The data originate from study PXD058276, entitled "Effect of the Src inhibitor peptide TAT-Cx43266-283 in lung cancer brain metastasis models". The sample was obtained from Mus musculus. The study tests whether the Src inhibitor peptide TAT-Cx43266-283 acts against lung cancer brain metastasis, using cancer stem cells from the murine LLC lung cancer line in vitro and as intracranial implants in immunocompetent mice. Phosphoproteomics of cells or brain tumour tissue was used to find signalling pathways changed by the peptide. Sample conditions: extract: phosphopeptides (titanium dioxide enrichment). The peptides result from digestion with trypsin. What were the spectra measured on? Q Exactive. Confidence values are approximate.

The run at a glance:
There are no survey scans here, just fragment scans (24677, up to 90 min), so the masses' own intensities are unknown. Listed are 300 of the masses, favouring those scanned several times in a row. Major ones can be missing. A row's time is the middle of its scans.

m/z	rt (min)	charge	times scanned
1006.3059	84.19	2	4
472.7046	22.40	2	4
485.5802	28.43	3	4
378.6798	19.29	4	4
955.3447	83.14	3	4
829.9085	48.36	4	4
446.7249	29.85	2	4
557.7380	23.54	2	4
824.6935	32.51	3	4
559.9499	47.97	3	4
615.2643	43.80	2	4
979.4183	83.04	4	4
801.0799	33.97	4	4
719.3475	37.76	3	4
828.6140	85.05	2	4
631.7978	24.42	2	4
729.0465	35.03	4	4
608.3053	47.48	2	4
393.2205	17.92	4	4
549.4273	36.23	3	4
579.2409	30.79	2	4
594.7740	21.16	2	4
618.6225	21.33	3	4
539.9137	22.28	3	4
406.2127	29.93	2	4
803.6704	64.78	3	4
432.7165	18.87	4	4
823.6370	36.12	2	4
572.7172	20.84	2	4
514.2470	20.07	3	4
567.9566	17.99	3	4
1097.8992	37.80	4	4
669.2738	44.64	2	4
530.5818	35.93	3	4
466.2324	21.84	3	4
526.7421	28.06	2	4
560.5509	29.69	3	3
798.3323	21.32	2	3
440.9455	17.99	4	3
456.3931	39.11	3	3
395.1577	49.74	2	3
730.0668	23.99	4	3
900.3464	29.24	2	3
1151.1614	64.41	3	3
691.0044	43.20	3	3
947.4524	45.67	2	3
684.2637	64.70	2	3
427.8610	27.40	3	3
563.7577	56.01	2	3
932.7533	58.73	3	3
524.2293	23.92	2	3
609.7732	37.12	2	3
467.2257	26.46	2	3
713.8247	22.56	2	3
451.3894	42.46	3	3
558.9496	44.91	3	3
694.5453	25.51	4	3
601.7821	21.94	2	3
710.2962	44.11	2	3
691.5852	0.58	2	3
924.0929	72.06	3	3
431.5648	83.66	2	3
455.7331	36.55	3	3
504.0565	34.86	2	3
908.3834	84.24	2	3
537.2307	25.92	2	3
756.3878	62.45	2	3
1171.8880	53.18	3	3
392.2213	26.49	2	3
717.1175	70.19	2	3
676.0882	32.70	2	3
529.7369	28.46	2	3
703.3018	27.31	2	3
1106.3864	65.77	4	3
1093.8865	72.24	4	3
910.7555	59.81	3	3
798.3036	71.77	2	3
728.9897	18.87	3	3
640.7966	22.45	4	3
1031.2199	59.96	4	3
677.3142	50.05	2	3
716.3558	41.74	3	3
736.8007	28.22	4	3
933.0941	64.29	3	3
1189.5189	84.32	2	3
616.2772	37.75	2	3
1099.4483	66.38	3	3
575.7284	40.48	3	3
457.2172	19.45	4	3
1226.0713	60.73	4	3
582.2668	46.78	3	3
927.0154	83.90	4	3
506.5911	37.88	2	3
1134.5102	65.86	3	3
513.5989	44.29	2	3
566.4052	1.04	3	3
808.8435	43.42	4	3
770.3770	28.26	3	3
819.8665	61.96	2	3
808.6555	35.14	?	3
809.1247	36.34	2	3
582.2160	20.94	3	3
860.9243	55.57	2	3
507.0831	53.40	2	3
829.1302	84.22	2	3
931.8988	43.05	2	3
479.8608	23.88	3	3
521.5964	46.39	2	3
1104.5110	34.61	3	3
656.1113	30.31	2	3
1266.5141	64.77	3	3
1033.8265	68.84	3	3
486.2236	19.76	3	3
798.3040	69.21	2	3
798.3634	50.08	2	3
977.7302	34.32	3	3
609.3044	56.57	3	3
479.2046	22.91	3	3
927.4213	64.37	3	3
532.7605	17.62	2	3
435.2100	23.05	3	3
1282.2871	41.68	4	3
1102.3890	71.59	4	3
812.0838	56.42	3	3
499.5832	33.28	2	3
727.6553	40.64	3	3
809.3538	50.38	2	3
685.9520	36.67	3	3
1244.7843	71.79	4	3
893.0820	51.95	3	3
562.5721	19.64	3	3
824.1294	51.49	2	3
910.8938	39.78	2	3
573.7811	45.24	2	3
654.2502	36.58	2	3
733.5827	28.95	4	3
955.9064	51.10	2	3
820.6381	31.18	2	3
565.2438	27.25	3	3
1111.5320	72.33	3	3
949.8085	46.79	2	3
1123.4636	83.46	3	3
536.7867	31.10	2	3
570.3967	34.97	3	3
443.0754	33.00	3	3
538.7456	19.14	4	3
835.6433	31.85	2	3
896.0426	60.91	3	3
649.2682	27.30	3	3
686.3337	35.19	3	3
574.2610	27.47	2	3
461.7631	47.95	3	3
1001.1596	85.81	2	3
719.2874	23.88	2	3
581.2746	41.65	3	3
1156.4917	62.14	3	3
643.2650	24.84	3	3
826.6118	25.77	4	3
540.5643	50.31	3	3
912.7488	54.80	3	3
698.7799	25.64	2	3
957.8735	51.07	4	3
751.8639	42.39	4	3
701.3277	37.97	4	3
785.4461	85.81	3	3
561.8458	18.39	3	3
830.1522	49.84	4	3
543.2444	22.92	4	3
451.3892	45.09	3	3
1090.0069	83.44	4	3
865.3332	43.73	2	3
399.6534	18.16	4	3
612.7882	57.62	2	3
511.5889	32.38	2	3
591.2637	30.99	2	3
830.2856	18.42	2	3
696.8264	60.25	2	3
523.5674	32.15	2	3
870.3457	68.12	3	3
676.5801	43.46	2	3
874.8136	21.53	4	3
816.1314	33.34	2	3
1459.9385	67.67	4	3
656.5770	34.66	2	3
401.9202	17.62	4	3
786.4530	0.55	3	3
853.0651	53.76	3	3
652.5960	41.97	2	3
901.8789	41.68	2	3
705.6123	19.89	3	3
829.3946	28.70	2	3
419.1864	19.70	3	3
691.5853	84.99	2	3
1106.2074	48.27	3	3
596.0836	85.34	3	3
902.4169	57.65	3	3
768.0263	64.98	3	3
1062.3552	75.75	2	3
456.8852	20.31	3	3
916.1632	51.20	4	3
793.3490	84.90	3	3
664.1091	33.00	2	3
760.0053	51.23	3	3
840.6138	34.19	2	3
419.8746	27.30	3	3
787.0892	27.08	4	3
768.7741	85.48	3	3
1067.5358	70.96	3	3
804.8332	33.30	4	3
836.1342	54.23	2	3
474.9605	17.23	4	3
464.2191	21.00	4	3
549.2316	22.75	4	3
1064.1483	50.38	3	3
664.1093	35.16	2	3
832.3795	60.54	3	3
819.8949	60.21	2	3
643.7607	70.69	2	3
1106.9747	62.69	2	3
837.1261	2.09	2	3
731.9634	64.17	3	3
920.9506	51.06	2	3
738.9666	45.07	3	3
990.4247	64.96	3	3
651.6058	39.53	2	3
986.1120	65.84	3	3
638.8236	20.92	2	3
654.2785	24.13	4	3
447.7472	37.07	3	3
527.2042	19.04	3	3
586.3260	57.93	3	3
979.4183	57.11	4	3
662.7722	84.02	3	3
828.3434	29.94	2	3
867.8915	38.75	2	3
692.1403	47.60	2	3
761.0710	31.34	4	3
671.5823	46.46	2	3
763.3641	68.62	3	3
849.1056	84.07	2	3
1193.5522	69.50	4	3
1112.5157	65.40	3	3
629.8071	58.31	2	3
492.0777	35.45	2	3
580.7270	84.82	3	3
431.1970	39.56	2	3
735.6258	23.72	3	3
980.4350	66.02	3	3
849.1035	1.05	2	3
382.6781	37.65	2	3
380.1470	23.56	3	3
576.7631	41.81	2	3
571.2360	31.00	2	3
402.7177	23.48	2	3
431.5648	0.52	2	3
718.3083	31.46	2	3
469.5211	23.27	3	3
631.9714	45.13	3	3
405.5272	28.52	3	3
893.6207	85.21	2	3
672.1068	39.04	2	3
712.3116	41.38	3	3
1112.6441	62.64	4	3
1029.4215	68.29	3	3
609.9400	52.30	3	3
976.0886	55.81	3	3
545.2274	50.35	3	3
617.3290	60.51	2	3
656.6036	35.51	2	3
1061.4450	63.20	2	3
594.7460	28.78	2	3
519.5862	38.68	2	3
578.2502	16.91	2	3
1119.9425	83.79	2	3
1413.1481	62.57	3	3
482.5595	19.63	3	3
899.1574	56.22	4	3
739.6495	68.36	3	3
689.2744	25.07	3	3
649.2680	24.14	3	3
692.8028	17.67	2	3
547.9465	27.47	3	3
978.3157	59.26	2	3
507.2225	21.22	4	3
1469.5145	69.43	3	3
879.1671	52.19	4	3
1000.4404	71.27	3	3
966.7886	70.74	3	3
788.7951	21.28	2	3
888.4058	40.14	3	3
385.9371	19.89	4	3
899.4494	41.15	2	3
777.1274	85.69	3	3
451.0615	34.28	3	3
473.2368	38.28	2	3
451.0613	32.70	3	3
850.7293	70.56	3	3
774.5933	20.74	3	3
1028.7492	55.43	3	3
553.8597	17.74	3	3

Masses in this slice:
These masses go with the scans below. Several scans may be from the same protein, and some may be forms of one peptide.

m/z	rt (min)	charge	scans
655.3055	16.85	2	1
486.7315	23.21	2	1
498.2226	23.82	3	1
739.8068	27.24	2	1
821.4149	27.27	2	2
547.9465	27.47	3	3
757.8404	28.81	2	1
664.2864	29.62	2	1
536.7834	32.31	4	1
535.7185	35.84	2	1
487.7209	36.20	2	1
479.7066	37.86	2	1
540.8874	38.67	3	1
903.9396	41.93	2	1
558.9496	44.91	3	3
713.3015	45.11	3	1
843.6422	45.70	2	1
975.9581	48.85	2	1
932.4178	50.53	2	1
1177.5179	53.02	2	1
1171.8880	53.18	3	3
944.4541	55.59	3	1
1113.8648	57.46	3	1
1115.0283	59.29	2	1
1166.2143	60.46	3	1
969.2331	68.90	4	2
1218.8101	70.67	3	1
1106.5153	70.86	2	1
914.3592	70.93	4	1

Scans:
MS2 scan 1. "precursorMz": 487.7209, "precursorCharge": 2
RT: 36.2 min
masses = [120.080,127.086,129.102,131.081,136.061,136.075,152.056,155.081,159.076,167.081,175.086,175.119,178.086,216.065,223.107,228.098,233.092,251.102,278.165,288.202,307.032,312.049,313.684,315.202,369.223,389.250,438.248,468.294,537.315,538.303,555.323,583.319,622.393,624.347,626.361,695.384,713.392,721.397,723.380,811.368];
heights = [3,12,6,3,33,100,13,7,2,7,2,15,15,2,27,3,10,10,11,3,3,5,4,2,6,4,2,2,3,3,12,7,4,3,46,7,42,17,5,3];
Matched peaks: y(1) = 175.119, y(2) = 288.202, y(3) = 389.250, y(7) = 811.368, b(2) = 251.102, y(4)-H2O = 468.294, y(5)-H3PO4 = 555.323, y(5)-H3PO4^2 = 278.165, y(6)-H3PO4 = 626.361, y(6)-H3PO4^2 = 313.684, y(7)-H3PO4 = 713.392, b(2)-H2O = 233.092, a(2) = 223.107, internal SA-CO = 131.081, internal SA = 159.076, imm. Y = 136.075
Interpretation: YSAS(+79.97)PTLR (prob. 99%)

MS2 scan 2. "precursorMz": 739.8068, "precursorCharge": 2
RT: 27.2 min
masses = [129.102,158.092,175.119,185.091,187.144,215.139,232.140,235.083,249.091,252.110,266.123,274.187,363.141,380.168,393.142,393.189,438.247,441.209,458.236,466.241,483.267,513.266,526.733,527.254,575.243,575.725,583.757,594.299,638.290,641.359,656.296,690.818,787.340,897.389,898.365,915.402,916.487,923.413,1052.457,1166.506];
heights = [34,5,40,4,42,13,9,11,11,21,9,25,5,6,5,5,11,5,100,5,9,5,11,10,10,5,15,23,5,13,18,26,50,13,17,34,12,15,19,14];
Matched peaks: y(1) = 175.119, y(4) = 458.236, y(9)^2 = 575.725, b(2) = 215.139, b(4) = 466.241, b(5) = 594.299, y(1)-NH3 = 158.092, y(4)-NH3 = 441.209, y(5)-H3PO4 = 527.254, y(6)-H3PO4 = 656.296, y(7)-H3PO4 = 787.340, y(8)-H3PO4 = 915.402, y(9)-H3PO4 = 1052.457, y(9)-H3PO4^2 = 526.733, y(10)-H3PO4 = 1166.506, y(10)-H3PO4^2 = 583.757, a(2) = 187.144, a(4) = 438.247, prec-H3PO4^2 = 690.818, internal NH = 252.110, internal HQ = 266.123, internal NHQ = 380.168
Interpretation: TINHQMES(+79.97)PGER (prob. 99%)

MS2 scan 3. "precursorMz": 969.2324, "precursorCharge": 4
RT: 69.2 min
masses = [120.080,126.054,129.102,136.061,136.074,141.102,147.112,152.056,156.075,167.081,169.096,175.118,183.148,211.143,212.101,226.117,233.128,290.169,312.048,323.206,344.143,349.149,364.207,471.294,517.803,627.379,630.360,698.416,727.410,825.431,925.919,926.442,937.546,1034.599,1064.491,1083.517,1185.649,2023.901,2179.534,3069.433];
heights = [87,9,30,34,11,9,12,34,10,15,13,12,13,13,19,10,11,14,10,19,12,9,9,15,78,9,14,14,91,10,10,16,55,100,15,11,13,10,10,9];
Matched peaks: y(1) = 147.112, y(7) = 630.360, y(8) = 727.410, y(8)^2 = 364.207, y(10) = 937.546, y(11) = 1034.599, y(11)^2 = 517.803, y(1)-H2O = 129.102, internal PL-CO = 183.148, internal PL = 211.143, internal PGA = 226.117, internal PPK = 323.206, internal SNF = 349.149, imm. F = 120.080
Interpretation: FTSSQTQS(+79.97)PTPPKPPSPSFELGLSNFPPLPGAAGNLK (prob. 20%) or FTSSQTQSPTPPKPPS(+79.97)PSFELGLSNFPPLPGAAGNLK (prob. 15%) or FTSSQTQSPT(+79.97)PPKPPSPSFELGLSNFPPLPGAAGNLK (prob. 5%)

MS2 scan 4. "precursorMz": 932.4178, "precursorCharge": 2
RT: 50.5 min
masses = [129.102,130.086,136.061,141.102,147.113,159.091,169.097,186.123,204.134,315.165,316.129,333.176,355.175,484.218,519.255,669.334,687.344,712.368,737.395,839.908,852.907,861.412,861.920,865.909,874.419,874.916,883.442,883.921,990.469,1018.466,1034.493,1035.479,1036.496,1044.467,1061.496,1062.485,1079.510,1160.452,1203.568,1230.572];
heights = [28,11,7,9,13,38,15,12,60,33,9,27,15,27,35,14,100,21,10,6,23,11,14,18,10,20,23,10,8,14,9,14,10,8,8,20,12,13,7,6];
Matched peaks: nothing assigned
Interpretation: no reliable match

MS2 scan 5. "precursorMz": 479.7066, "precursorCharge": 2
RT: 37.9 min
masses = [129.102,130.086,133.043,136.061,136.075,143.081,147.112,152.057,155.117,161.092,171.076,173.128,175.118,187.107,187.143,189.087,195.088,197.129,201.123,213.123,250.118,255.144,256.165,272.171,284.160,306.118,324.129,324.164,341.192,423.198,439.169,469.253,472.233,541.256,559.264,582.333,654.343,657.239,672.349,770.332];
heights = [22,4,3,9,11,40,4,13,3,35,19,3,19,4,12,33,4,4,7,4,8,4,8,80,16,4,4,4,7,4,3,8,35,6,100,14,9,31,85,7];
Matched peaks: y(1) = 175.118, y(2) = 272.171, y(3) = 439.169, y(5) = 657.239, y(6) = 770.332, b(2) = 189.087, y(2)-NH3 = 255.144, y(3)-H3PO4 = 341.192, y(4)-H3PO4 = 472.233, y(5)-H3PO4 = 559.264, y(6)-H3PO4 = 672.349, b(2)-H2O = 171.076, b(3)-H2O = 284.160, a(2) = 161.092, internal LS-CO = 173.128, internal LS = 201.123
Interpretation: STLSMS(+79.97)PR (prob. 99%)

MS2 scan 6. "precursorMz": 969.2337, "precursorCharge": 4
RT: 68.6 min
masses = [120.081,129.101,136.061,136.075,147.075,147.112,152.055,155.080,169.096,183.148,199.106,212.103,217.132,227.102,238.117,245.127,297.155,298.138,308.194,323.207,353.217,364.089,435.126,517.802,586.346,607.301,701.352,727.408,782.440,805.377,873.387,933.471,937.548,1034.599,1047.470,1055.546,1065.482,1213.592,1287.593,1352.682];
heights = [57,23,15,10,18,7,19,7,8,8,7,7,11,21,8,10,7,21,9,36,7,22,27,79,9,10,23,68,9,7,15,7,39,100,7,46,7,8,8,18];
Matched peaks: y(1) = 147.112, y(8) = 727.408, y(10) = 937.548, y(11) = 1034.599, y(11)^2 = 517.802, b(10) = 1065.482, y(1)-H2O = 129.101, b(10)-H2O = 1047.470, internal PG = 155.080, internal PT = 199.106, internal FP-CO = 217.132, internal FP = 245.127, internal PGAA = 297.155, internal PPL = 308.194, internal PPK = 323.207, imm. F = 120.081
Interpretation: FTSSQTQSPTPPKPPS(+79.97)PSFELGLSNFPPLPGAAGNLK (prob. 30%) or FTSSQTQS(+79.97)PTPPKPPSPSFELGLSNFPPLPGAAGNLK (prob. 10%) or FTSSQTQSPTPPKPPSPSFELGLS(+79.97)NFPPLPGAAGNLK (prob. 10%) or FTSSQTQSPTPPKPPSPS(+79.97)FELGLSNFPPLPGAAGNLK (prob. 5%)

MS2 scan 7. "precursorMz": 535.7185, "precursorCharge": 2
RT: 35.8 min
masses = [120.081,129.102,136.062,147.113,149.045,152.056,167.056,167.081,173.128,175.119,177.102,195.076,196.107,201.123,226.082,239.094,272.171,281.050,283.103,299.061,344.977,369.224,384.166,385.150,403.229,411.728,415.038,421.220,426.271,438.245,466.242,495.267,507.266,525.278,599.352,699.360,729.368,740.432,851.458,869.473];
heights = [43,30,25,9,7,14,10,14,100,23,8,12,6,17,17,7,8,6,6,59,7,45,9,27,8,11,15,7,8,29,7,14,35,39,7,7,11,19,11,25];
Matched peaks: y(1) = 175.119, y(2) = 272.171, y(3) = 369.224, y(4)-H3PO4 = 438.245, y(5)-H3PO4 = 525.278, y(7)-H3PO4 = 729.368, b(2)-H2O = 226.082, b(3)-H2O = 283.103, imm. F = 120.081
Interpretation: ENGFSS(+79.97)PPR (prob. 95%)

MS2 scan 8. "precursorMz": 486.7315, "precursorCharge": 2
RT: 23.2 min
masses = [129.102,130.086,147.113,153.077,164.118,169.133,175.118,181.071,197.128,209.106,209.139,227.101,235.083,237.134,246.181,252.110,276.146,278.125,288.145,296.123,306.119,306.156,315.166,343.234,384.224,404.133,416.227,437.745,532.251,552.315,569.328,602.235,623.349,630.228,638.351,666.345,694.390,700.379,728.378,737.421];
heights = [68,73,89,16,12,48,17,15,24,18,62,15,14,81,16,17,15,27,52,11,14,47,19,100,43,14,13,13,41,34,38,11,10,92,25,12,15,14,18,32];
Matched peaks: y(1) = 147.113, y(2) = 246.181, y(3) = 343.234, y(5) = 569.328, b(2) = 237.134, b(3) = 404.133, b(5) = 630.228, y(1)-H2O = 129.102, y(1)-NH3 = 130.086, y(6)-H3PO4 = 638.351, y(7)-H3PO4 = 737.421, b(3)-H3PO4 = 306.156, b(5)-H3PO4 = 532.251, b(7)-H3PO4 = 728.378, a(2) = 209.139, a(5) = 602.235, prec-H3PO4^2 = 437.745, internal PV-CO = 169.133, internal PV = 197.128, internal PE = 227.101
Interpretation: HVS(+79.97)PEPVK (prob. 99%)

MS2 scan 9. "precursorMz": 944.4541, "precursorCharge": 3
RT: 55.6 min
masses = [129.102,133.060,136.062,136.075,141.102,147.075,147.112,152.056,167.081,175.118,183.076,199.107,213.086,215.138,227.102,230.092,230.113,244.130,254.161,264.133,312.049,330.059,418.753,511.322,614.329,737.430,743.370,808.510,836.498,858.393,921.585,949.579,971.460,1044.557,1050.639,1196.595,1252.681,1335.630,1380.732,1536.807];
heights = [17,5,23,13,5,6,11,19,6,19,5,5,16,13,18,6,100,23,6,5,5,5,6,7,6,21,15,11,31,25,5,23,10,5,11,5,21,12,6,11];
Matched peaks: y(1) = 133.060, y(2) = 230.113, y(5) = 614.329, y(6) = 743.370, y(7) = 858.393, b(2) = 254.161, b(7) = 737.430, b(8) = 836.498, b(8)^2 = 418.753, b(9) = 949.579, b(10) = 1050.639, b(12) = 1252.681, b(13) = 1380.732, y(2)-NH3 = 213.086, b(15)-H3PO4 = 1536.807, a(9) = 921.585, internal PT = 199.107, internal TL = 215.138, internal PE = 227.102
Interpretation: RPTPATLVLTSDQSS(+79.97)PEIDEDRIPN (prob. 75%) or RPTPATLVLTSDQS(+79.97)SPEIDEDRIPN (prob. 20%)

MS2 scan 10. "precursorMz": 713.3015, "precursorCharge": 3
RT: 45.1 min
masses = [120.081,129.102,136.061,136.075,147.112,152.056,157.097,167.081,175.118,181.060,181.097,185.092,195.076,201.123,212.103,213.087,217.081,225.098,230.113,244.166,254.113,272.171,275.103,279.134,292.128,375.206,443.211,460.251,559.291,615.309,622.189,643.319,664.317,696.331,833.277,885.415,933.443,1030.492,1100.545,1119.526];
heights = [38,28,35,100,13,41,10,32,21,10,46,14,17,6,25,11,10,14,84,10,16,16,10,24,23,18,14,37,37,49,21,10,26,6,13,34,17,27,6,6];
Matched peaks: y(1) = 147.112, y(3) = 375.206, y(5) = 559.291, y(8) = 885.415, y(8)^2 = 443.211, y(10) = 1119.526, b(2) = 225.098, b(5) = 622.189, b(7) = 833.277, y(1)-H2O = 129.102, imm. F = 120.081
Interpretation: SHS(+79.97)TEPNVSSFPNDPSPMK (prob. 60%) or SHST(+79.97)EPNVSSFPNDPSPMK (prob. 20%) or S(+79.97)HSTEPNVSSFPNDPSPMK (prob. 10%)

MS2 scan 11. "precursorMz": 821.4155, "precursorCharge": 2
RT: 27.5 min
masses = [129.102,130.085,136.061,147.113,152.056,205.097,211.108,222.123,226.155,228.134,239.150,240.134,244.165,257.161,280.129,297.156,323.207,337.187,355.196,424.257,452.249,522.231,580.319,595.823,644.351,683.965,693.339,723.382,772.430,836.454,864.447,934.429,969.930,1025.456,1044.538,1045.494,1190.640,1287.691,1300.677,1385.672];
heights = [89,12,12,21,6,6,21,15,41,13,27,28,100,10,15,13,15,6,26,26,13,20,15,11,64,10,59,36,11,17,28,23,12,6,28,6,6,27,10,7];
Matched peaks: y(1) = 147.113, y(2) = 244.165, y(4) = 522.231, y(8) = 934.429, y(12) = 1385.672, y(12)^2 = 693.339, b(2) = 257.161, y(1)-H2O = 129.102, y(1)-NH3 = 130.085, y(2)-H2O = 226.155, y(4)-H3PO4 = 424.257, y(8)-H3PO4 = 836.454, y(11)-H3PO4 = 1190.640, y(11)-H3PO4^2 = 595.823, y(12)-H3PO4 = 1287.691, y(12)-H3PO4^2 = 644.351, b(2)-H2O = 239.150, b(2)-NH3 = 240.134, b(3)-NH3 = 337.187, b(12)-H3PO4 = 1300.677, prec-H3PO4^2 = 772.430, internal PPK = 323.207, internal PKE = 355.196, internal PPKE = 452.249
Interpretation: KQPPKEPSEVPT(+79.97)PK (prob. 85%)

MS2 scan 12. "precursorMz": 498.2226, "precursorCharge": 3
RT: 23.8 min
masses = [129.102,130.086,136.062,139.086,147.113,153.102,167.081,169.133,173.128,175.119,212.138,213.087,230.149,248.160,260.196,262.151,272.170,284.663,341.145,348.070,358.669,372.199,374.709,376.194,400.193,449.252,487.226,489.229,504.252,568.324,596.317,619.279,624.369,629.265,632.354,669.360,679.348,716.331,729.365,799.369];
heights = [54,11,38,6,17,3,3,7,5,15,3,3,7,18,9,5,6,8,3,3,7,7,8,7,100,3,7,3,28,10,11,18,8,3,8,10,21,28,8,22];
Matched peaks: y(1) = 175.119, y(2) = 262.151, y(3) = 376.194, y(4) = 504.252, y(5) = 619.279, y(6) = 716.331, y(6)^2 = 358.669, b(3) = 400.193, b(5) = 596.317, y(4)-NH3 = 487.226, y(7)-H3PO4 = 799.369, b(6)-H3PO4 = 679.348, a(3) = 372.199, a(5) = 568.324, internal PD = 213.087, internal ENP = 341.145
Interpretation: RENPVT(+79.97)PDQNSR (prob. 99%)

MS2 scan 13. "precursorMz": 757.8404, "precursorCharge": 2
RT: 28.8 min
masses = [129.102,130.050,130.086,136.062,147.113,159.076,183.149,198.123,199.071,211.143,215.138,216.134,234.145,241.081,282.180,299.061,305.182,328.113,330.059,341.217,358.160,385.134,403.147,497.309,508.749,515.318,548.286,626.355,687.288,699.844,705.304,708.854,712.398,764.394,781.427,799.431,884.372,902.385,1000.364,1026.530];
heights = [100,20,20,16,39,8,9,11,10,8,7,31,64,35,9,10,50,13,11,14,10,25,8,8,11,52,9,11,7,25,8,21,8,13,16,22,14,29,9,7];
Matched peaks: y(1) = 147.113, y(2) = 234.145, y(3) = 305.182, y(5) = 515.318, b(1) = 130.050, b(4) = 403.147, b(7) = 705.304, b(9) = 1000.364, y(1)-H2O = 129.102, y(1)-NH3 = 130.086, y(2)-H2O = 216.134, y(5)-H2O = 497.309, y(6)-NH3 = 626.355, y(7)-H3PO4 = 712.398, y(8)-H3PO4 = 799.431, b(2)-H2O = 241.081, b(3)-H2O = 328.113, b(4)-H2O = 385.134, b(7)-H2O = 687.288, b(9)-H3PO4 = 902.385, prec-H3PO4^2 = 708.854, internal AS = 159.076, internal PL-CO = 183.149, internal PL = 211.143, internal PLA = 282.180
Interpretation: (+42.01)-SESGSKSS(+79.97)QPLASK (prob. 95%)

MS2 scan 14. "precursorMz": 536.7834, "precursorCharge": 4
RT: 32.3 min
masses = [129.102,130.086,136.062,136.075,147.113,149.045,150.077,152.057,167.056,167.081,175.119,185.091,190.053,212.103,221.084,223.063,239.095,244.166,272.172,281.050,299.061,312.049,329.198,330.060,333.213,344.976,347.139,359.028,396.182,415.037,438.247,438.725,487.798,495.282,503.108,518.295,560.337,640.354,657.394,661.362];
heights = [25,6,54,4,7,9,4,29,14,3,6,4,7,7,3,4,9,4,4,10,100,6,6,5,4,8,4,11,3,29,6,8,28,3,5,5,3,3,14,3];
Matched peaks: y(1) = 147.113, y(3) = 333.213, y(5) = 560.337, y(6) = 657.394, y(6)^2 = 329.198, y(1)-H2O = 129.102, y(1)-NH3 = 130.086, b(9)-H3PO4^2 = 495.282
Interpretation: KTKPPRPDS(+79.97)PTTTPNISVK (prob. 75%) or KT(+79.97)KPPRPDSPTTTPNISVK (prob. 5%)

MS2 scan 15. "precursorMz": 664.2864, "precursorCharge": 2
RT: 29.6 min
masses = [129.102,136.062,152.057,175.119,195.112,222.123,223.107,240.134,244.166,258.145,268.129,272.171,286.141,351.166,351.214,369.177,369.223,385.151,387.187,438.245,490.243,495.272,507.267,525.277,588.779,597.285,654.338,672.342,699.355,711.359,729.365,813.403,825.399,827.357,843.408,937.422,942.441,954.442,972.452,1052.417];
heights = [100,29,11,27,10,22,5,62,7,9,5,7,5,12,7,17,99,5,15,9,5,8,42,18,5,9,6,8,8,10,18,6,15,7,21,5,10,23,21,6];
Relative to scan 7, this peptide measures about 257.14 Da heavier. Shared peaks include scan 7's y(1), y(2) and y(3).
Matched peaks: y(1) = 175.119, y(2) = 272.171, y(3) = 369.223, b(2) = 258.145, b(3) = 387.187, y(3)-H2O = 351.214, y(4)-H3PO4 = 438.245, y(5)-H3PO4 = 525.277, y(6)-H3PO4 = 672.342, y(7)-H3PO4 = 729.365, y(8)-H3PO4 = 843.408, y(9)-H3PO4 = 972.452, y(9)-H2O = 1052.417, b(2)-H2O = 240.134, b(3)-H2O = 369.177, internal PP = 195.112
Interpretation: EKENGFSS(+79.97)PPR (prob. 95%)

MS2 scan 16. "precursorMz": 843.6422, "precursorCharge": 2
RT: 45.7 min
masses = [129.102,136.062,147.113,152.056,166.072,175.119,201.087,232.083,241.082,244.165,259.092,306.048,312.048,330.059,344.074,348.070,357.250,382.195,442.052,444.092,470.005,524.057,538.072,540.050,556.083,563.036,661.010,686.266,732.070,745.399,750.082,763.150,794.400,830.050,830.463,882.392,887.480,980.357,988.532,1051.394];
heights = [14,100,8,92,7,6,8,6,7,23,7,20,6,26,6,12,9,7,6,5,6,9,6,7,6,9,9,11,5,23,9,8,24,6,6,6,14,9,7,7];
Matched peaks: nothing assigned
Interpretation: not identified

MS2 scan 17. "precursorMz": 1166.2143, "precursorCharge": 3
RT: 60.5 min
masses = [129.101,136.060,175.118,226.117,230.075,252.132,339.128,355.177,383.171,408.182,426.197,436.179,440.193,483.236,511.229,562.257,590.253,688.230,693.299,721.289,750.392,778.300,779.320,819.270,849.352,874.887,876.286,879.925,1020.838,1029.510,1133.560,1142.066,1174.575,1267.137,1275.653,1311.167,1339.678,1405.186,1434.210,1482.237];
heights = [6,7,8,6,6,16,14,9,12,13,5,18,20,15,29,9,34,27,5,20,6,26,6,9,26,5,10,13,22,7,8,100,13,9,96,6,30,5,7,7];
Matched peaks: y(1) = 175.118, y(12) = 1174.575, y(19)^2 = 879.925, y(22)^2 = 1029.510, y(25)^2 = 1142.066, y(28)^2 = 1275.653, y(29)^2 = 1311.167, y(30)^2 = 1339.678, y(31)^2 = 1405.186, y(33)^2 = 1482.237, b(7) = 688.230, b(8) = 819.270, b(9) = 876.286, y(28)-NH3^2 = 1267.137, b(4)-H3PO4 = 339.128, b(5)-H3PO4 = 436.179, b(7)-H3PO4 = 590.253, b(8)-H3PO4 = 721.289, b(10)-H3PO4 = 849.352, prec-H3PO4^3 = 1133.560, internal GAP = 226.117, internal PPG = 252.132, internal PPGM = 383.171, internal PPGMG = 440.193, internal PPGMGA = 511.229
Interpretation: (-17.03)-QSGT(+79.97)PPGMGAPGIPGASIVGGAGGREPSTTSGGGQLNR (prob. 70%) or (-17.03)-QS(+79.97)GTPPGMGAPGIPGASIVGGAGGREPSTTSGGGQLNR (prob. 20%)

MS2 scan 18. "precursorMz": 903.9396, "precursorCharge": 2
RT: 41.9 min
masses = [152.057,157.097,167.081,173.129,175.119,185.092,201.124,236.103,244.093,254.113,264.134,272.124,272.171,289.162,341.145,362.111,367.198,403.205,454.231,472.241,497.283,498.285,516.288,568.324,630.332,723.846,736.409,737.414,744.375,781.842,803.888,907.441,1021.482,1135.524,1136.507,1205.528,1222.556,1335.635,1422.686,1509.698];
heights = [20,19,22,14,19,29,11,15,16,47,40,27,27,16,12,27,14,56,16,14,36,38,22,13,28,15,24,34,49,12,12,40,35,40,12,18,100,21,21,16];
Matched peaks: y(1) = 175.119, y(2) = 289.162, y(3) = 403.205, y(4) = 516.288, y(5) = 630.332, y(6) = 744.375, y(7) = 907.441, y(8) = 1021.482, y(9) = 1135.524, y(10) = 1222.556, y(11) = 1335.635, y(12) = 1422.686, y(13) = 1509.698, y(14)^2 = 803.888, b(2) = 201.124, b(5) = 472.241, y(10)-NH3 = 1205.528, b(4)-H2O = 367.198, b(5)-H2O = 454.231, a(2) = 173.129, internal SP-CO = 157.097, internal SP-H2O = 167.081, internal SP = 185.092, internal SPS-H2O = 254.113, internal SPS = 272.124
Interpretation: ISPSSLSNNYNNINNR (prob. 99%)

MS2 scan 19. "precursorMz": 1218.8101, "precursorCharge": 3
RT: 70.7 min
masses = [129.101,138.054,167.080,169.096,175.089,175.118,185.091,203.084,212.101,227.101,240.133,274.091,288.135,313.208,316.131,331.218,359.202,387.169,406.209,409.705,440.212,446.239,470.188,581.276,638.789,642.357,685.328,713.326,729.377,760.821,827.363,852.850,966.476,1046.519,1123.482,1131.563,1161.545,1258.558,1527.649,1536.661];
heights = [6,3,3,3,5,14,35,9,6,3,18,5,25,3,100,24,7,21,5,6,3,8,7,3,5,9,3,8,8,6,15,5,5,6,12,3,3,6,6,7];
Matched peaks: y(1) = 175.118, y(2) = 331.218, y(7)^2 = 409.705, y(9) = 1046.519, y(10) = 1161.545, y(10)^2 = 581.276, y(11)^2 = 638.789, y(13)^2 = 760.821, b(2) = 185.091, b(3) = 316.131, b(4) = 387.169, y(2)-H2O = 313.208, y(11)-H2O = 1258.558, y(15)-H3PO4^2 = 852.850, b(2)-H2O = 167.080, a(3) = 288.135, internal AP = 169.096, internal AM-CO = 175.089, internal AM = 203.084, internal NP = 212.101
Interpretation: (+42.01)-AAMAPGGGGS(+79.97)GSGVNPFLSDS(+79.97)DEDDDEVAATEDRR (prob. 30%) or (+42.01)-AAMAPGGGGSGS(+79.97)GVNPFLSDS(+79.97)DEDDDEVAATEDRR (prob. 30%) or (+42.01)-AAMAPGGGGSGSGVNPFLS(+79.97)DS(+79.97)DEDDDEVAATEDRR (prob. 25%)

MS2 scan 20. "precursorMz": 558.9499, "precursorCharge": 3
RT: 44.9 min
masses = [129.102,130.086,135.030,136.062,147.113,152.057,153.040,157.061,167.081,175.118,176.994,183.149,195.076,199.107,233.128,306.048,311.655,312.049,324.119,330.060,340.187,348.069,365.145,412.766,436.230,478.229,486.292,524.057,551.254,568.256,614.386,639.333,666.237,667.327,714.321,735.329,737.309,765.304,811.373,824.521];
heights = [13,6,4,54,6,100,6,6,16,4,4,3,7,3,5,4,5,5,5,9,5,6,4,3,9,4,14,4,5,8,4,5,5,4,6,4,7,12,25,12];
Matched peaks: y(1) = 147.113, y(4) = 486.292, y(5) = 614.386, y(7) = 824.521, y(7)^2 = 412.766, y(1)-H2O = 129.102, y(1)-NH3 = 130.086, b(2)-H3PO4 = 157.061
Interpretation: SS(+79.97)PEIQEPIKPLEK (prob. 65%) or S(+79.97)SPEIQEPIKPLEK (prob. 25%)

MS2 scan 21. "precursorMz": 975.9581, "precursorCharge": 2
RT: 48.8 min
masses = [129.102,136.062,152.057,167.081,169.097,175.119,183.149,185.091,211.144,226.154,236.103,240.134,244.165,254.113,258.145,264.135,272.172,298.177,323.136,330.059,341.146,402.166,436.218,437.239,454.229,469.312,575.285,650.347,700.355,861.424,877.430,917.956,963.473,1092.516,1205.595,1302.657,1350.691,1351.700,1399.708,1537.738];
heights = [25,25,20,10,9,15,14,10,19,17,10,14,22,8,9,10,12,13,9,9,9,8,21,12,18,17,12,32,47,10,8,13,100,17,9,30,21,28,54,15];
Matched peaks: y(1) = 175.119, y(6) = 650.347, y(9) = 963.473, y(10) = 1092.516, y(11) = 1205.595, y(12) = 1302.657, y(13) = 1399.708, y(13)^2 = 700.355, b(2) = 211.144, b(3) = 298.177, b(5)-H3PO4 = 454.229, a(2) = 183.149, internal PS-H2O = 167.081, internal PS = 185.091, internal PPLE = 437.239
Interpretation: LPSSS(+79.97)PPLEPTDTSVTSR (prob. 70%) or LPSS(+79.97)SPPLEPTDTSVTSR (prob. 20%) or LPS(+79.97)SSPPLEPTDTSVTSR (prob. 5%)

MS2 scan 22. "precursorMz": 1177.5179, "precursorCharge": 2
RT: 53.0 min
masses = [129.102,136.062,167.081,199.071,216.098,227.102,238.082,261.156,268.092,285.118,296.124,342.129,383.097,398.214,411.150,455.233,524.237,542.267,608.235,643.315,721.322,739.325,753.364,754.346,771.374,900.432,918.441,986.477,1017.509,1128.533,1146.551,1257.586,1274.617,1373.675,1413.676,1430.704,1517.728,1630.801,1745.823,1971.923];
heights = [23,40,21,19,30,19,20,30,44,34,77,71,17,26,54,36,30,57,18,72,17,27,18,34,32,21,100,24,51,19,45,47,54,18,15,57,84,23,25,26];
Matched peaks: y(2) = 261.156, y(3) = 398.214, y(4) = 455.233, y(5) = 542.267, y(6) = 643.315, y(7) = 771.374, y(8) = 918.441, y(9) = 1017.509, y(10) = 1146.551, y(11) = 1274.617, y(12) = 1373.675, y(13) = 1430.704, y(14) = 1517.728, y(15) = 1630.801, y(16) = 1745.823, y(18) = 1971.923, y(18)^2 = 986.477, b(2) = 216.098, b(3) = 383.097, y(1)-H2O = 129.102, y(7)-H2O = 753.364, y(7)-NH3 = 754.346, y(8)-H2O = 900.432, y(11)-NH3 = 1257.586, y(13)-NH3 = 1413.676, b(2)-NH3 = 199.071, b(3)-H3PO4 = 285.118, b(7)-H3PO4 = 739.325, prec-H3PO4^2 = 1128.533, internal PE = 227.102, internal PED = 342.129
Interpretation: SQS(+79.97)PEDLSGVQEVFQTSGHNK (prob. 99%)

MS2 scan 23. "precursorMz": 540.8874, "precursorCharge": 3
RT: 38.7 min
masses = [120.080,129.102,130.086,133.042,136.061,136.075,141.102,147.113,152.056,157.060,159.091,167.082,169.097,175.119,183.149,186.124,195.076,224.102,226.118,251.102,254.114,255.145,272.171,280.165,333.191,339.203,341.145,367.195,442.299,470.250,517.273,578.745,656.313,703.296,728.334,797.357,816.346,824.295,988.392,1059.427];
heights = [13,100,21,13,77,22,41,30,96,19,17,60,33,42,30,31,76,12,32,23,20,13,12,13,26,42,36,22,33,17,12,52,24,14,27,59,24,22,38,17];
Matched peaks: y(1) = 147.113, y(2) = 333.191, y(3) = 470.250, y(5) = 656.313, y(6) = 816.346, y(8) = 988.392, y(9) = 1059.427, y(10)^2 = 578.745, y(1)-H2O = 129.102, y(1)-NH3 = 130.086, b(2)-H3PO4 = 157.060, b(3)-H3PO4 = 254.114, b(4)-H3PO4 = 367.195, internal PAG = 226.118, internal IPAG = 339.203, internal PAGD = 341.145, imm. C(cam) = 133.042, imm. W = 159.091
Interpretation: SS(+79.97)PIPAGDC(+57.02)GEHWK (prob. 85%) or S(+79.97)SPIPAGDC(+57.02)GEHWK (prob. 15%)

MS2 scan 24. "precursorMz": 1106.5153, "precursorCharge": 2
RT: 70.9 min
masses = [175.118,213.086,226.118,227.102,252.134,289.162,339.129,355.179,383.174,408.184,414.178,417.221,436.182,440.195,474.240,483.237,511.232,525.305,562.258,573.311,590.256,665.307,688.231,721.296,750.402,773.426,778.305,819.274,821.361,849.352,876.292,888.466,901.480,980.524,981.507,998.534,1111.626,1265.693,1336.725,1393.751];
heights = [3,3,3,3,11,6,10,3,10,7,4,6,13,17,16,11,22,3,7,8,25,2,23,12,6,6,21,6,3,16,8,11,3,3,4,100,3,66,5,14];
Matched peaks: y(1) = 175.118, y(3) = 289.162, y(5) = 417.221, y(6) = 474.240, y(7) = 573.311, y(9) = 773.426, y(11) = 901.480, y(12) = 998.534, y(13) = 1111.626, y(15) = 1265.693, y(16) = 1336.725, y(17) = 1393.751, y(21)^2 = 888.466, b(7) = 688.231, b(8) = 819.274, b(9) = 876.292, y(12)-H2O = 980.524, y(12)-NH3 = 981.507, b(4)-H3PO4 = 339.129, b(5)-H3PO4 = 436.182, b(7)-H3PO4 = 590.256, b(8)-H3PO4 = 721.296, b(10)-H3PO4 = 849.352, internal GAP = 226.118, internal PPG = 252.134, internal PPGM = 383.174, internal PGMGA = 414.178, internal PPGMG = 440.195, internal PPGMGA = 511.232, internal PGASIV = 525.305
Interpretation: (-17.03)-QSGT(+79.97)PPGMGAPGIPGASIVGGAGGR (prob. 90%) or (-17.03)-QS(+79.97)GTPPGMGAPGIPGASIVGGAGGR (prob. 10%)

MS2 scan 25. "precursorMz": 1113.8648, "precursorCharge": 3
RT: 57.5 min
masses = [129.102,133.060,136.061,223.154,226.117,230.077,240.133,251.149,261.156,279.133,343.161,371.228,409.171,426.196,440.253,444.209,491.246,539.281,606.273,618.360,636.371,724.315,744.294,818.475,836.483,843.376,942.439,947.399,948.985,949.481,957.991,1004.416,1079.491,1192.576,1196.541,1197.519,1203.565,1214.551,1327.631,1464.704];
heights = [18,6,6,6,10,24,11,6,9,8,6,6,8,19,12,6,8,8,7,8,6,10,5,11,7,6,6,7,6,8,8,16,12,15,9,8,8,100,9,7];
Matched peaks: y(2) = 261.156, y(4) = 491.246, y(5) = 606.273, y(8) = 947.399, y(9) = 1004.416, y(11) = 1214.551, y(12) = 1327.631, y(13) = 1464.704, y(22)^2 = 1203.565, b(3) = 371.228, y(1)-H2O = 129.102, y(11)-H2O = 1196.541, y(11)-NH3 = 1197.519, b(2)-H2O = 240.133, b(4)-H3PO4 = 440.253, b(6)-H3PO4 = 636.371, b(8)-H3PO4 = 836.483, b(18)-H3PO4^2 = 957.991, internal HI-CO = 223.154, internal PQ = 226.117, internal HI = 251.149
Interpretation: EKIS(+79.97)PVSLPQC(+57.02)ATGEVVHIPIGPEDDTENK (prob. 65%) or EKISPVS(+79.97)LPQC(+57.02)ATGEVVHIPIGPEDDTENK (prob. 20%)

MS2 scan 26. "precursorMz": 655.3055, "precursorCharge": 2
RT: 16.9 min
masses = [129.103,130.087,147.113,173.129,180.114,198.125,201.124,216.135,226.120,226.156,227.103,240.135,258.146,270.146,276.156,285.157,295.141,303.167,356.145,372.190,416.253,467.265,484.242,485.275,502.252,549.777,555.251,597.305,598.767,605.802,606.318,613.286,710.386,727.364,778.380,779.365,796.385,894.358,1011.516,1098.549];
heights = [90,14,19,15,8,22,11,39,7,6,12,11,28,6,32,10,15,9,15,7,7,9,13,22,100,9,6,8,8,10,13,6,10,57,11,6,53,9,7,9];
Matched peaks: y(1) = 147.113, y(2) = 276.156, y(4) = 502.252, y(6) = 727.364, y(7) = 894.358, y(9)^2 = 555.251, y(10)^2 = 598.767, b(2) = 201.124, b(4) = 416.253, y(1)-H2O = 129.103, y(1)-NH3 = 130.087, y(2)-H2O = 258.146, y(4)-H2O = 484.242, y(5)-NH3 = 613.286, y(7)-H3PO4 = 796.385, y(9)-H3PO4 = 1011.516, y(10)-H3PO4 = 1098.549, y(10)-H3PO4^2 = 549.777, b(3)-H2O = 270.146, b(5)-H3PO4 = 485.275, b(7)-H3PO4 = 710.386, a(2) = 173.129, prec-H3PO4^2 = 606.318, internal PQ-CO = 198.125, internal SK = 216.135, internal PQ = 226.120, internal PE = 227.103, internal SSK-H2O = 285.157, internal SSK = 303.167, internal PEE = 356.145
Interpretation: ISSKS(+79.97)PQPEEK (prob. 99%)

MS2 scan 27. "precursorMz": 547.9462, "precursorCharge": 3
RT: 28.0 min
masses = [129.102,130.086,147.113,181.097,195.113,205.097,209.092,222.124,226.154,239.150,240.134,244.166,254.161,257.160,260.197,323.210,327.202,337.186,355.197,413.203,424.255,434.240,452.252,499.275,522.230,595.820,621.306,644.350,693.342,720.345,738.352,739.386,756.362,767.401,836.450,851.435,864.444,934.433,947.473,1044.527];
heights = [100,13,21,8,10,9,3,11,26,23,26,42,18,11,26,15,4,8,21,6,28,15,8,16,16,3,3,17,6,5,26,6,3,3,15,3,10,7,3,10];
Same neutral mass as scan 11, in a different charge state and at about the same time. The peaks in common include scan 11's b(2), y(1), y(2), y(4), y(8) and y(12)^2.
Matched peaks: y(1) = 147.113, y(2) = 244.166, y(4) = 522.230, y(5) = 621.306, y(8) = 934.433, y(12)^2 = 693.342, b(2) = 257.160, y(1)-H2O = 129.102, y(1)-NH3 = 130.086, y(2)-H2O = 226.154, y(3)-H3PO4 = 327.202, y(4)-H3PO4 = 424.255, y(7)-H3PO4 = 739.386, y(8)-H3PO4 = 836.450, y(11)-H3PO4^2 = 595.820, y(12)-H3PO4^2 = 644.350, b(2)-H2O = 239.150, b(2)-NH3 = 240.134, b(3)-NH3 = 337.186, b(4)-NH3 = 434.240, internal PP = 195.113, internal PPK = 323.210, internal PKE = 355.197, internal PSEV = 413.203, internal PPKE = 452.252
Interpretation: KQPPKEPSEVPT(+79.97)PK (prob. 99%)

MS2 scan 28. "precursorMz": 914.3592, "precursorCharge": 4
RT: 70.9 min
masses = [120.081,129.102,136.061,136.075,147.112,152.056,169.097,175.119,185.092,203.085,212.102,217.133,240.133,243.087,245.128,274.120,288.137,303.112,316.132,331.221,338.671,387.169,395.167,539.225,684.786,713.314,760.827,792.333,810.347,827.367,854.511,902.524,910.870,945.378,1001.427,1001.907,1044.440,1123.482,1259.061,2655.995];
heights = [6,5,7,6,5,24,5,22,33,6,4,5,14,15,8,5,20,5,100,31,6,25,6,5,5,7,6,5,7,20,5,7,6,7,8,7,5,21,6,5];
Matched peaks: y(1) = 175.119, y(2) = 331.221, y(5)^2 = 338.671, y(13)^2 = 760.827, b(2) = 185.092, b(3) = 316.132, b(4) = 387.169, a(3) = 288.137, internal AP = 169.097, internal AM = 203.085, internal NP = 212.102, internal PF-CO = 217.133, internal PF = 245.128, internal AMA = 274.120, imm. F = 120.081
Interpretation: (+42.01)-AAMAPGGGGS(+79.97)GSGVNPFLS(+79.97)DSDEDDDEVAATEDRR (prob. 15%) or (+42.01)-AAMAPGGGGSGS(+79.97)GVNPFLS(+79.97)DSDEDDDEVAATEDRR (prob. 10%) or (+42.01)-AAMAPGGGGS(+79.97)GSGVNPFLSDS(+79.97)DEDDDEVAATEDRR (prob. 10%) or (+42.01)-AAMAPGGGGSGSGVNPFLS(+79.97)DS(+79.97)DEDDDEVAATEDRR (prob. 10%)

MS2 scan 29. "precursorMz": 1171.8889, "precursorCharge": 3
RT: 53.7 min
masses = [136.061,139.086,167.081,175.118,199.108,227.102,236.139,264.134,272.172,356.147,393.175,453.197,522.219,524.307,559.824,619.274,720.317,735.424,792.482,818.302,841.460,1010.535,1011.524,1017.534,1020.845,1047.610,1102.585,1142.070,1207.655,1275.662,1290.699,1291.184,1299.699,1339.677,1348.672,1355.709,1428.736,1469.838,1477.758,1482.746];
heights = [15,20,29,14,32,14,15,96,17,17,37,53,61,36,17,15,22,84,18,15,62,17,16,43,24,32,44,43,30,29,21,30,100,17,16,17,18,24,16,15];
Matched peaks: y(1) = 175.118, y(25)^2 = 1142.070, y(28)^2 = 1275.662, y(30)^2 = 1339.677, b(8)-H2O = 818.302
Interpretation: QSGT(+79.97)PPGMGAPGIPGASIVGGAGGREPSTTSGGGQLNR (prob. 45%) or QS(+79.97)GTPPGMGAPGIPGASIVGGAGGREPSTTSGGGQLNR (prob. 15%)

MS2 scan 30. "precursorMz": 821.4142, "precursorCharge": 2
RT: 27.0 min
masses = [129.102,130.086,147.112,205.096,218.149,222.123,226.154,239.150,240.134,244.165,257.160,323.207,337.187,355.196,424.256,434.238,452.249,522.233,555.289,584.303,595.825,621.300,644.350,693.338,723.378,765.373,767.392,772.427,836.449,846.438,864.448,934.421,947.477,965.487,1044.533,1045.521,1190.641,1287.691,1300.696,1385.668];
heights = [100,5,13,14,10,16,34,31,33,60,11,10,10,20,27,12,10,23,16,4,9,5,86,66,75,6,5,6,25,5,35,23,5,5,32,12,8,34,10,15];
The same precursor as scan 11. The peaks in common include scan 11's b(2), y(1), y(2), y(4), y(8), y(12) and y(12)^2.
Matched peaks: y(1) = 147.112, y(2) = 244.165, y(4) = 522.233, y(5) = 621.300, y(8) = 934.421, y(12) = 1385.668, y(12)^2 = 693.338, b(2) = 257.160, y(1)-H2O = 129.102, y(1)-NH3 = 130.086, y(2)-H2O = 226.154, y(4)-H3PO4 = 424.256, y(8)-H3PO4 = 836.449, y(9)-H3PO4 = 965.487, y(11)-H3PO4 = 1190.641, y(11)-H3PO4^2 = 595.825, y(12)-H3PO4 = 1287.691, y(12)-H3PO4^2 = 644.350, b(2)-H2O = 239.150, b(2)-NH3 = 240.134, b(3)-NH3 = 337.187, b(4)-NH3 = 434.238, b(12)-H3PO4 = 1300.696, prec-H3PO4^2 = 772.427, internal PPK = 323.207, internal PKE = 355.196, internal PPKE = 452.249
Interpretation: KQPPKEPSEVPT(+79.97)PK (prob. 99%)

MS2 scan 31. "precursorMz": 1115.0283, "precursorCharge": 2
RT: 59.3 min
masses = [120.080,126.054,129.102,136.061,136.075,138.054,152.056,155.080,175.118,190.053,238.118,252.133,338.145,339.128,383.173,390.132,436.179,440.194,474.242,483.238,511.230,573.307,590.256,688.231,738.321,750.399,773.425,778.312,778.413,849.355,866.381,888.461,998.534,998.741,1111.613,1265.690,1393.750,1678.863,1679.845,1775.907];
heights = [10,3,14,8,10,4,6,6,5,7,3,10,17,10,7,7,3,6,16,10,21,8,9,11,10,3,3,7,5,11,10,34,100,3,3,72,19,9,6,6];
Against scan 24, this peptide measures about 17.03 Da heavier. Recurring here: scan 24's y(6), y(7), y(9), y(12), y(13), y(15), y(17) and y(21)^2.
Matched peaks: y(1) = 175.118, y(6) = 474.242, y(7) = 573.307, y(9) = 773.425, y(12) = 998.534, y(13) = 1111.613, y(15) = 1265.690, y(17) = 1393.750, y(20) = 1678.863, y(21) = 1775.907, y(21)^2 = 888.461, b(7)-NH3 = 688.231, b(8)-H3PO4 = 738.321, b(10)-H3PO4 = 866.381, internal PG = 155.080, internal PPG = 252.133, internal PPGM = 383.173, internal PPGMG = 440.194, internal PPGMGA = 511.230
Interpretation: QSGT(+79.97)PPGMGAPGIPGASIVGGAGGR (prob. 70%) or QS(+79.97)GTPPGMGAPGIPGASIVGGAGGR (prob. 20%)

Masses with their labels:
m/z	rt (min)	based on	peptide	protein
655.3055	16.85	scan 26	ISSKS(+79.97)PQPEEK	Mki67
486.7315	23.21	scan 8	HVS(+79.97)PEPVK	Mki67
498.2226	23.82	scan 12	RENPVT(+79.97)PDQNSR	Mki67
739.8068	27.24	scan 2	TINHQMES(+79.97)PGER	Limch1
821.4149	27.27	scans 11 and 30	KQPPKEPSEVPT(+79.97)PK	a variant or close relative of Hmga1
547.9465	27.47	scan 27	KQPPKEPSEVPT(+79.97)PK	a variant or close relative of Hmga1
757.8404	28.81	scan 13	(+42.01)-SESGSKSS(+79.97)QPLASK	Hmga1
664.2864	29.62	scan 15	EKENGFSS(+79.97)PPR	Top1
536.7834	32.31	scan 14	KTKPPRPDS(+79.97)PTTTPNISVK (site uncertain)	Elf1
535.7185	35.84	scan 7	ENGFSS(+79.97)PPR	Top1
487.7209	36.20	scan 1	YSAS(+79.97)PTLR	Mki67
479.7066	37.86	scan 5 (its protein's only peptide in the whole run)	STLSMS(+79.97)PR	Ppp1r1a (rests on one peptide)
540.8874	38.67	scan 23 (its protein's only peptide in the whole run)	SS(+79.97)PIPAGDC(+57.02)GEHWK (site uncertain)	Nin (rests on one peptide)
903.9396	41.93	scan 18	ISPSSLSNNYNNINNR	Usp15
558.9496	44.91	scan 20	SS(+79.97)PEIQEPIKPLEK (site uncertain)	Relch
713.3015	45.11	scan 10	SHS(+79.97)TEPNVSSFPNDPSPMK (site uncertain)	Limch1
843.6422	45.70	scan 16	unknown	-
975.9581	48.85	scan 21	LPSSS(+79.97)PPLEPTDTSVTSR (site uncertain)	Mki67
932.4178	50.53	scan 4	unknown	-
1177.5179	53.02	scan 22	SQS(+79.97)PEDLSGVQEVFQTSGHNK	Mki67
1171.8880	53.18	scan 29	QSGT(+79.97)PPGMGAPGIPGASIVGGAGGREPSTTSGGGQLNR (only a guess)	Relch, if the peptide is right
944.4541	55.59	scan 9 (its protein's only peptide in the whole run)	RPTPATLVLTSDQSS(+79.97)PEIDEDRIPN (site uncertain)	Ppp1r1a (rests on one peptide)
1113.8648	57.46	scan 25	EKIS(+79.97)PVSLPQC(+57.02)ATGEVVHIPIGPEDDTENK (site uncertain)	Mki67
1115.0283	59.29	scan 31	QSGT(+79.97)PPGMGAPGIPGASIVGGAGGR (site uncertain)	Relch
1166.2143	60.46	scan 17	(-17.03)-QSGT(+79.97)PPGMGAPGIPGASIVGGAGGREPSTTSGGGQLNR (site uncertain)	Relch
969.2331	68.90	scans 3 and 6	FTSSQTQSPTPPKPPS(+79.97)PSFELGLSNFPPLPGAAGNLK (only a guess)	Larp4b, if the peptide is right
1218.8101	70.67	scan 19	(+42.01)-AAMAPGGGGS(+79.97)GSGVNPFLSDS(+79.97)DEDDDEVAATEDRR (site uncertain)	Relch
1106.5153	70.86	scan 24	(-17.03)-QSGT(+79.97)PPGMGAPGIPGASIVGGAGGR (site uncertain)	Relch
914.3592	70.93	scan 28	(+42.01)-AAMAPGGGGS(+79.97)GSGVNPFLS(+79.97)DSDEDDDEVAATEDRR (only a guess)	Relch, if the peptide is right

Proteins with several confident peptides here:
- Scans 1, 8, 12, 21, 22, 25 and 26: 7 peptides of Proliferation marker protein Ki-67 (Mki67, E9PVX6). These scans cover residues 764-771, 1731-1760, 2390-2410, 2421-2438, 2645-2655, 2978-2985 and 3016-3027 of its 3177 residues.
- Scans 2 and 10: 2 peptides of LIM and calponin homology domains-containing protein 1 (Limch1, Q3UH68). These scans cover residues 469-487 and 966-977 of its 1057 residues.
- Scans 5 and 9: 2 peptides of Protein phosphatase 1 regulatory subunit 1A (Ppp1r1a, Q9ERT9). These scans cover residues 33-57 and 62-69 of its 171 residues.
- Scans 7 and 15: 2 peptides of DNA topoisomerase 1 (Top1, Q04750). These scans cover residues 107-117 of its 767 residues.
- Scans 11, 13, 27 and 30: 2 peptides of High mobility group protein HMG-I/HMG-Y (Hmga1, P17095) or of its close relatives.
- Scans 17, 19, 20, 24 and 31: 4 peptides of RAB11-binding protein RELCH (Relch, Q148V7). These scans cover residues 2-36, 140-177 and 243-256 of its 1216 residues. Scans 28 and 29 may belong here too.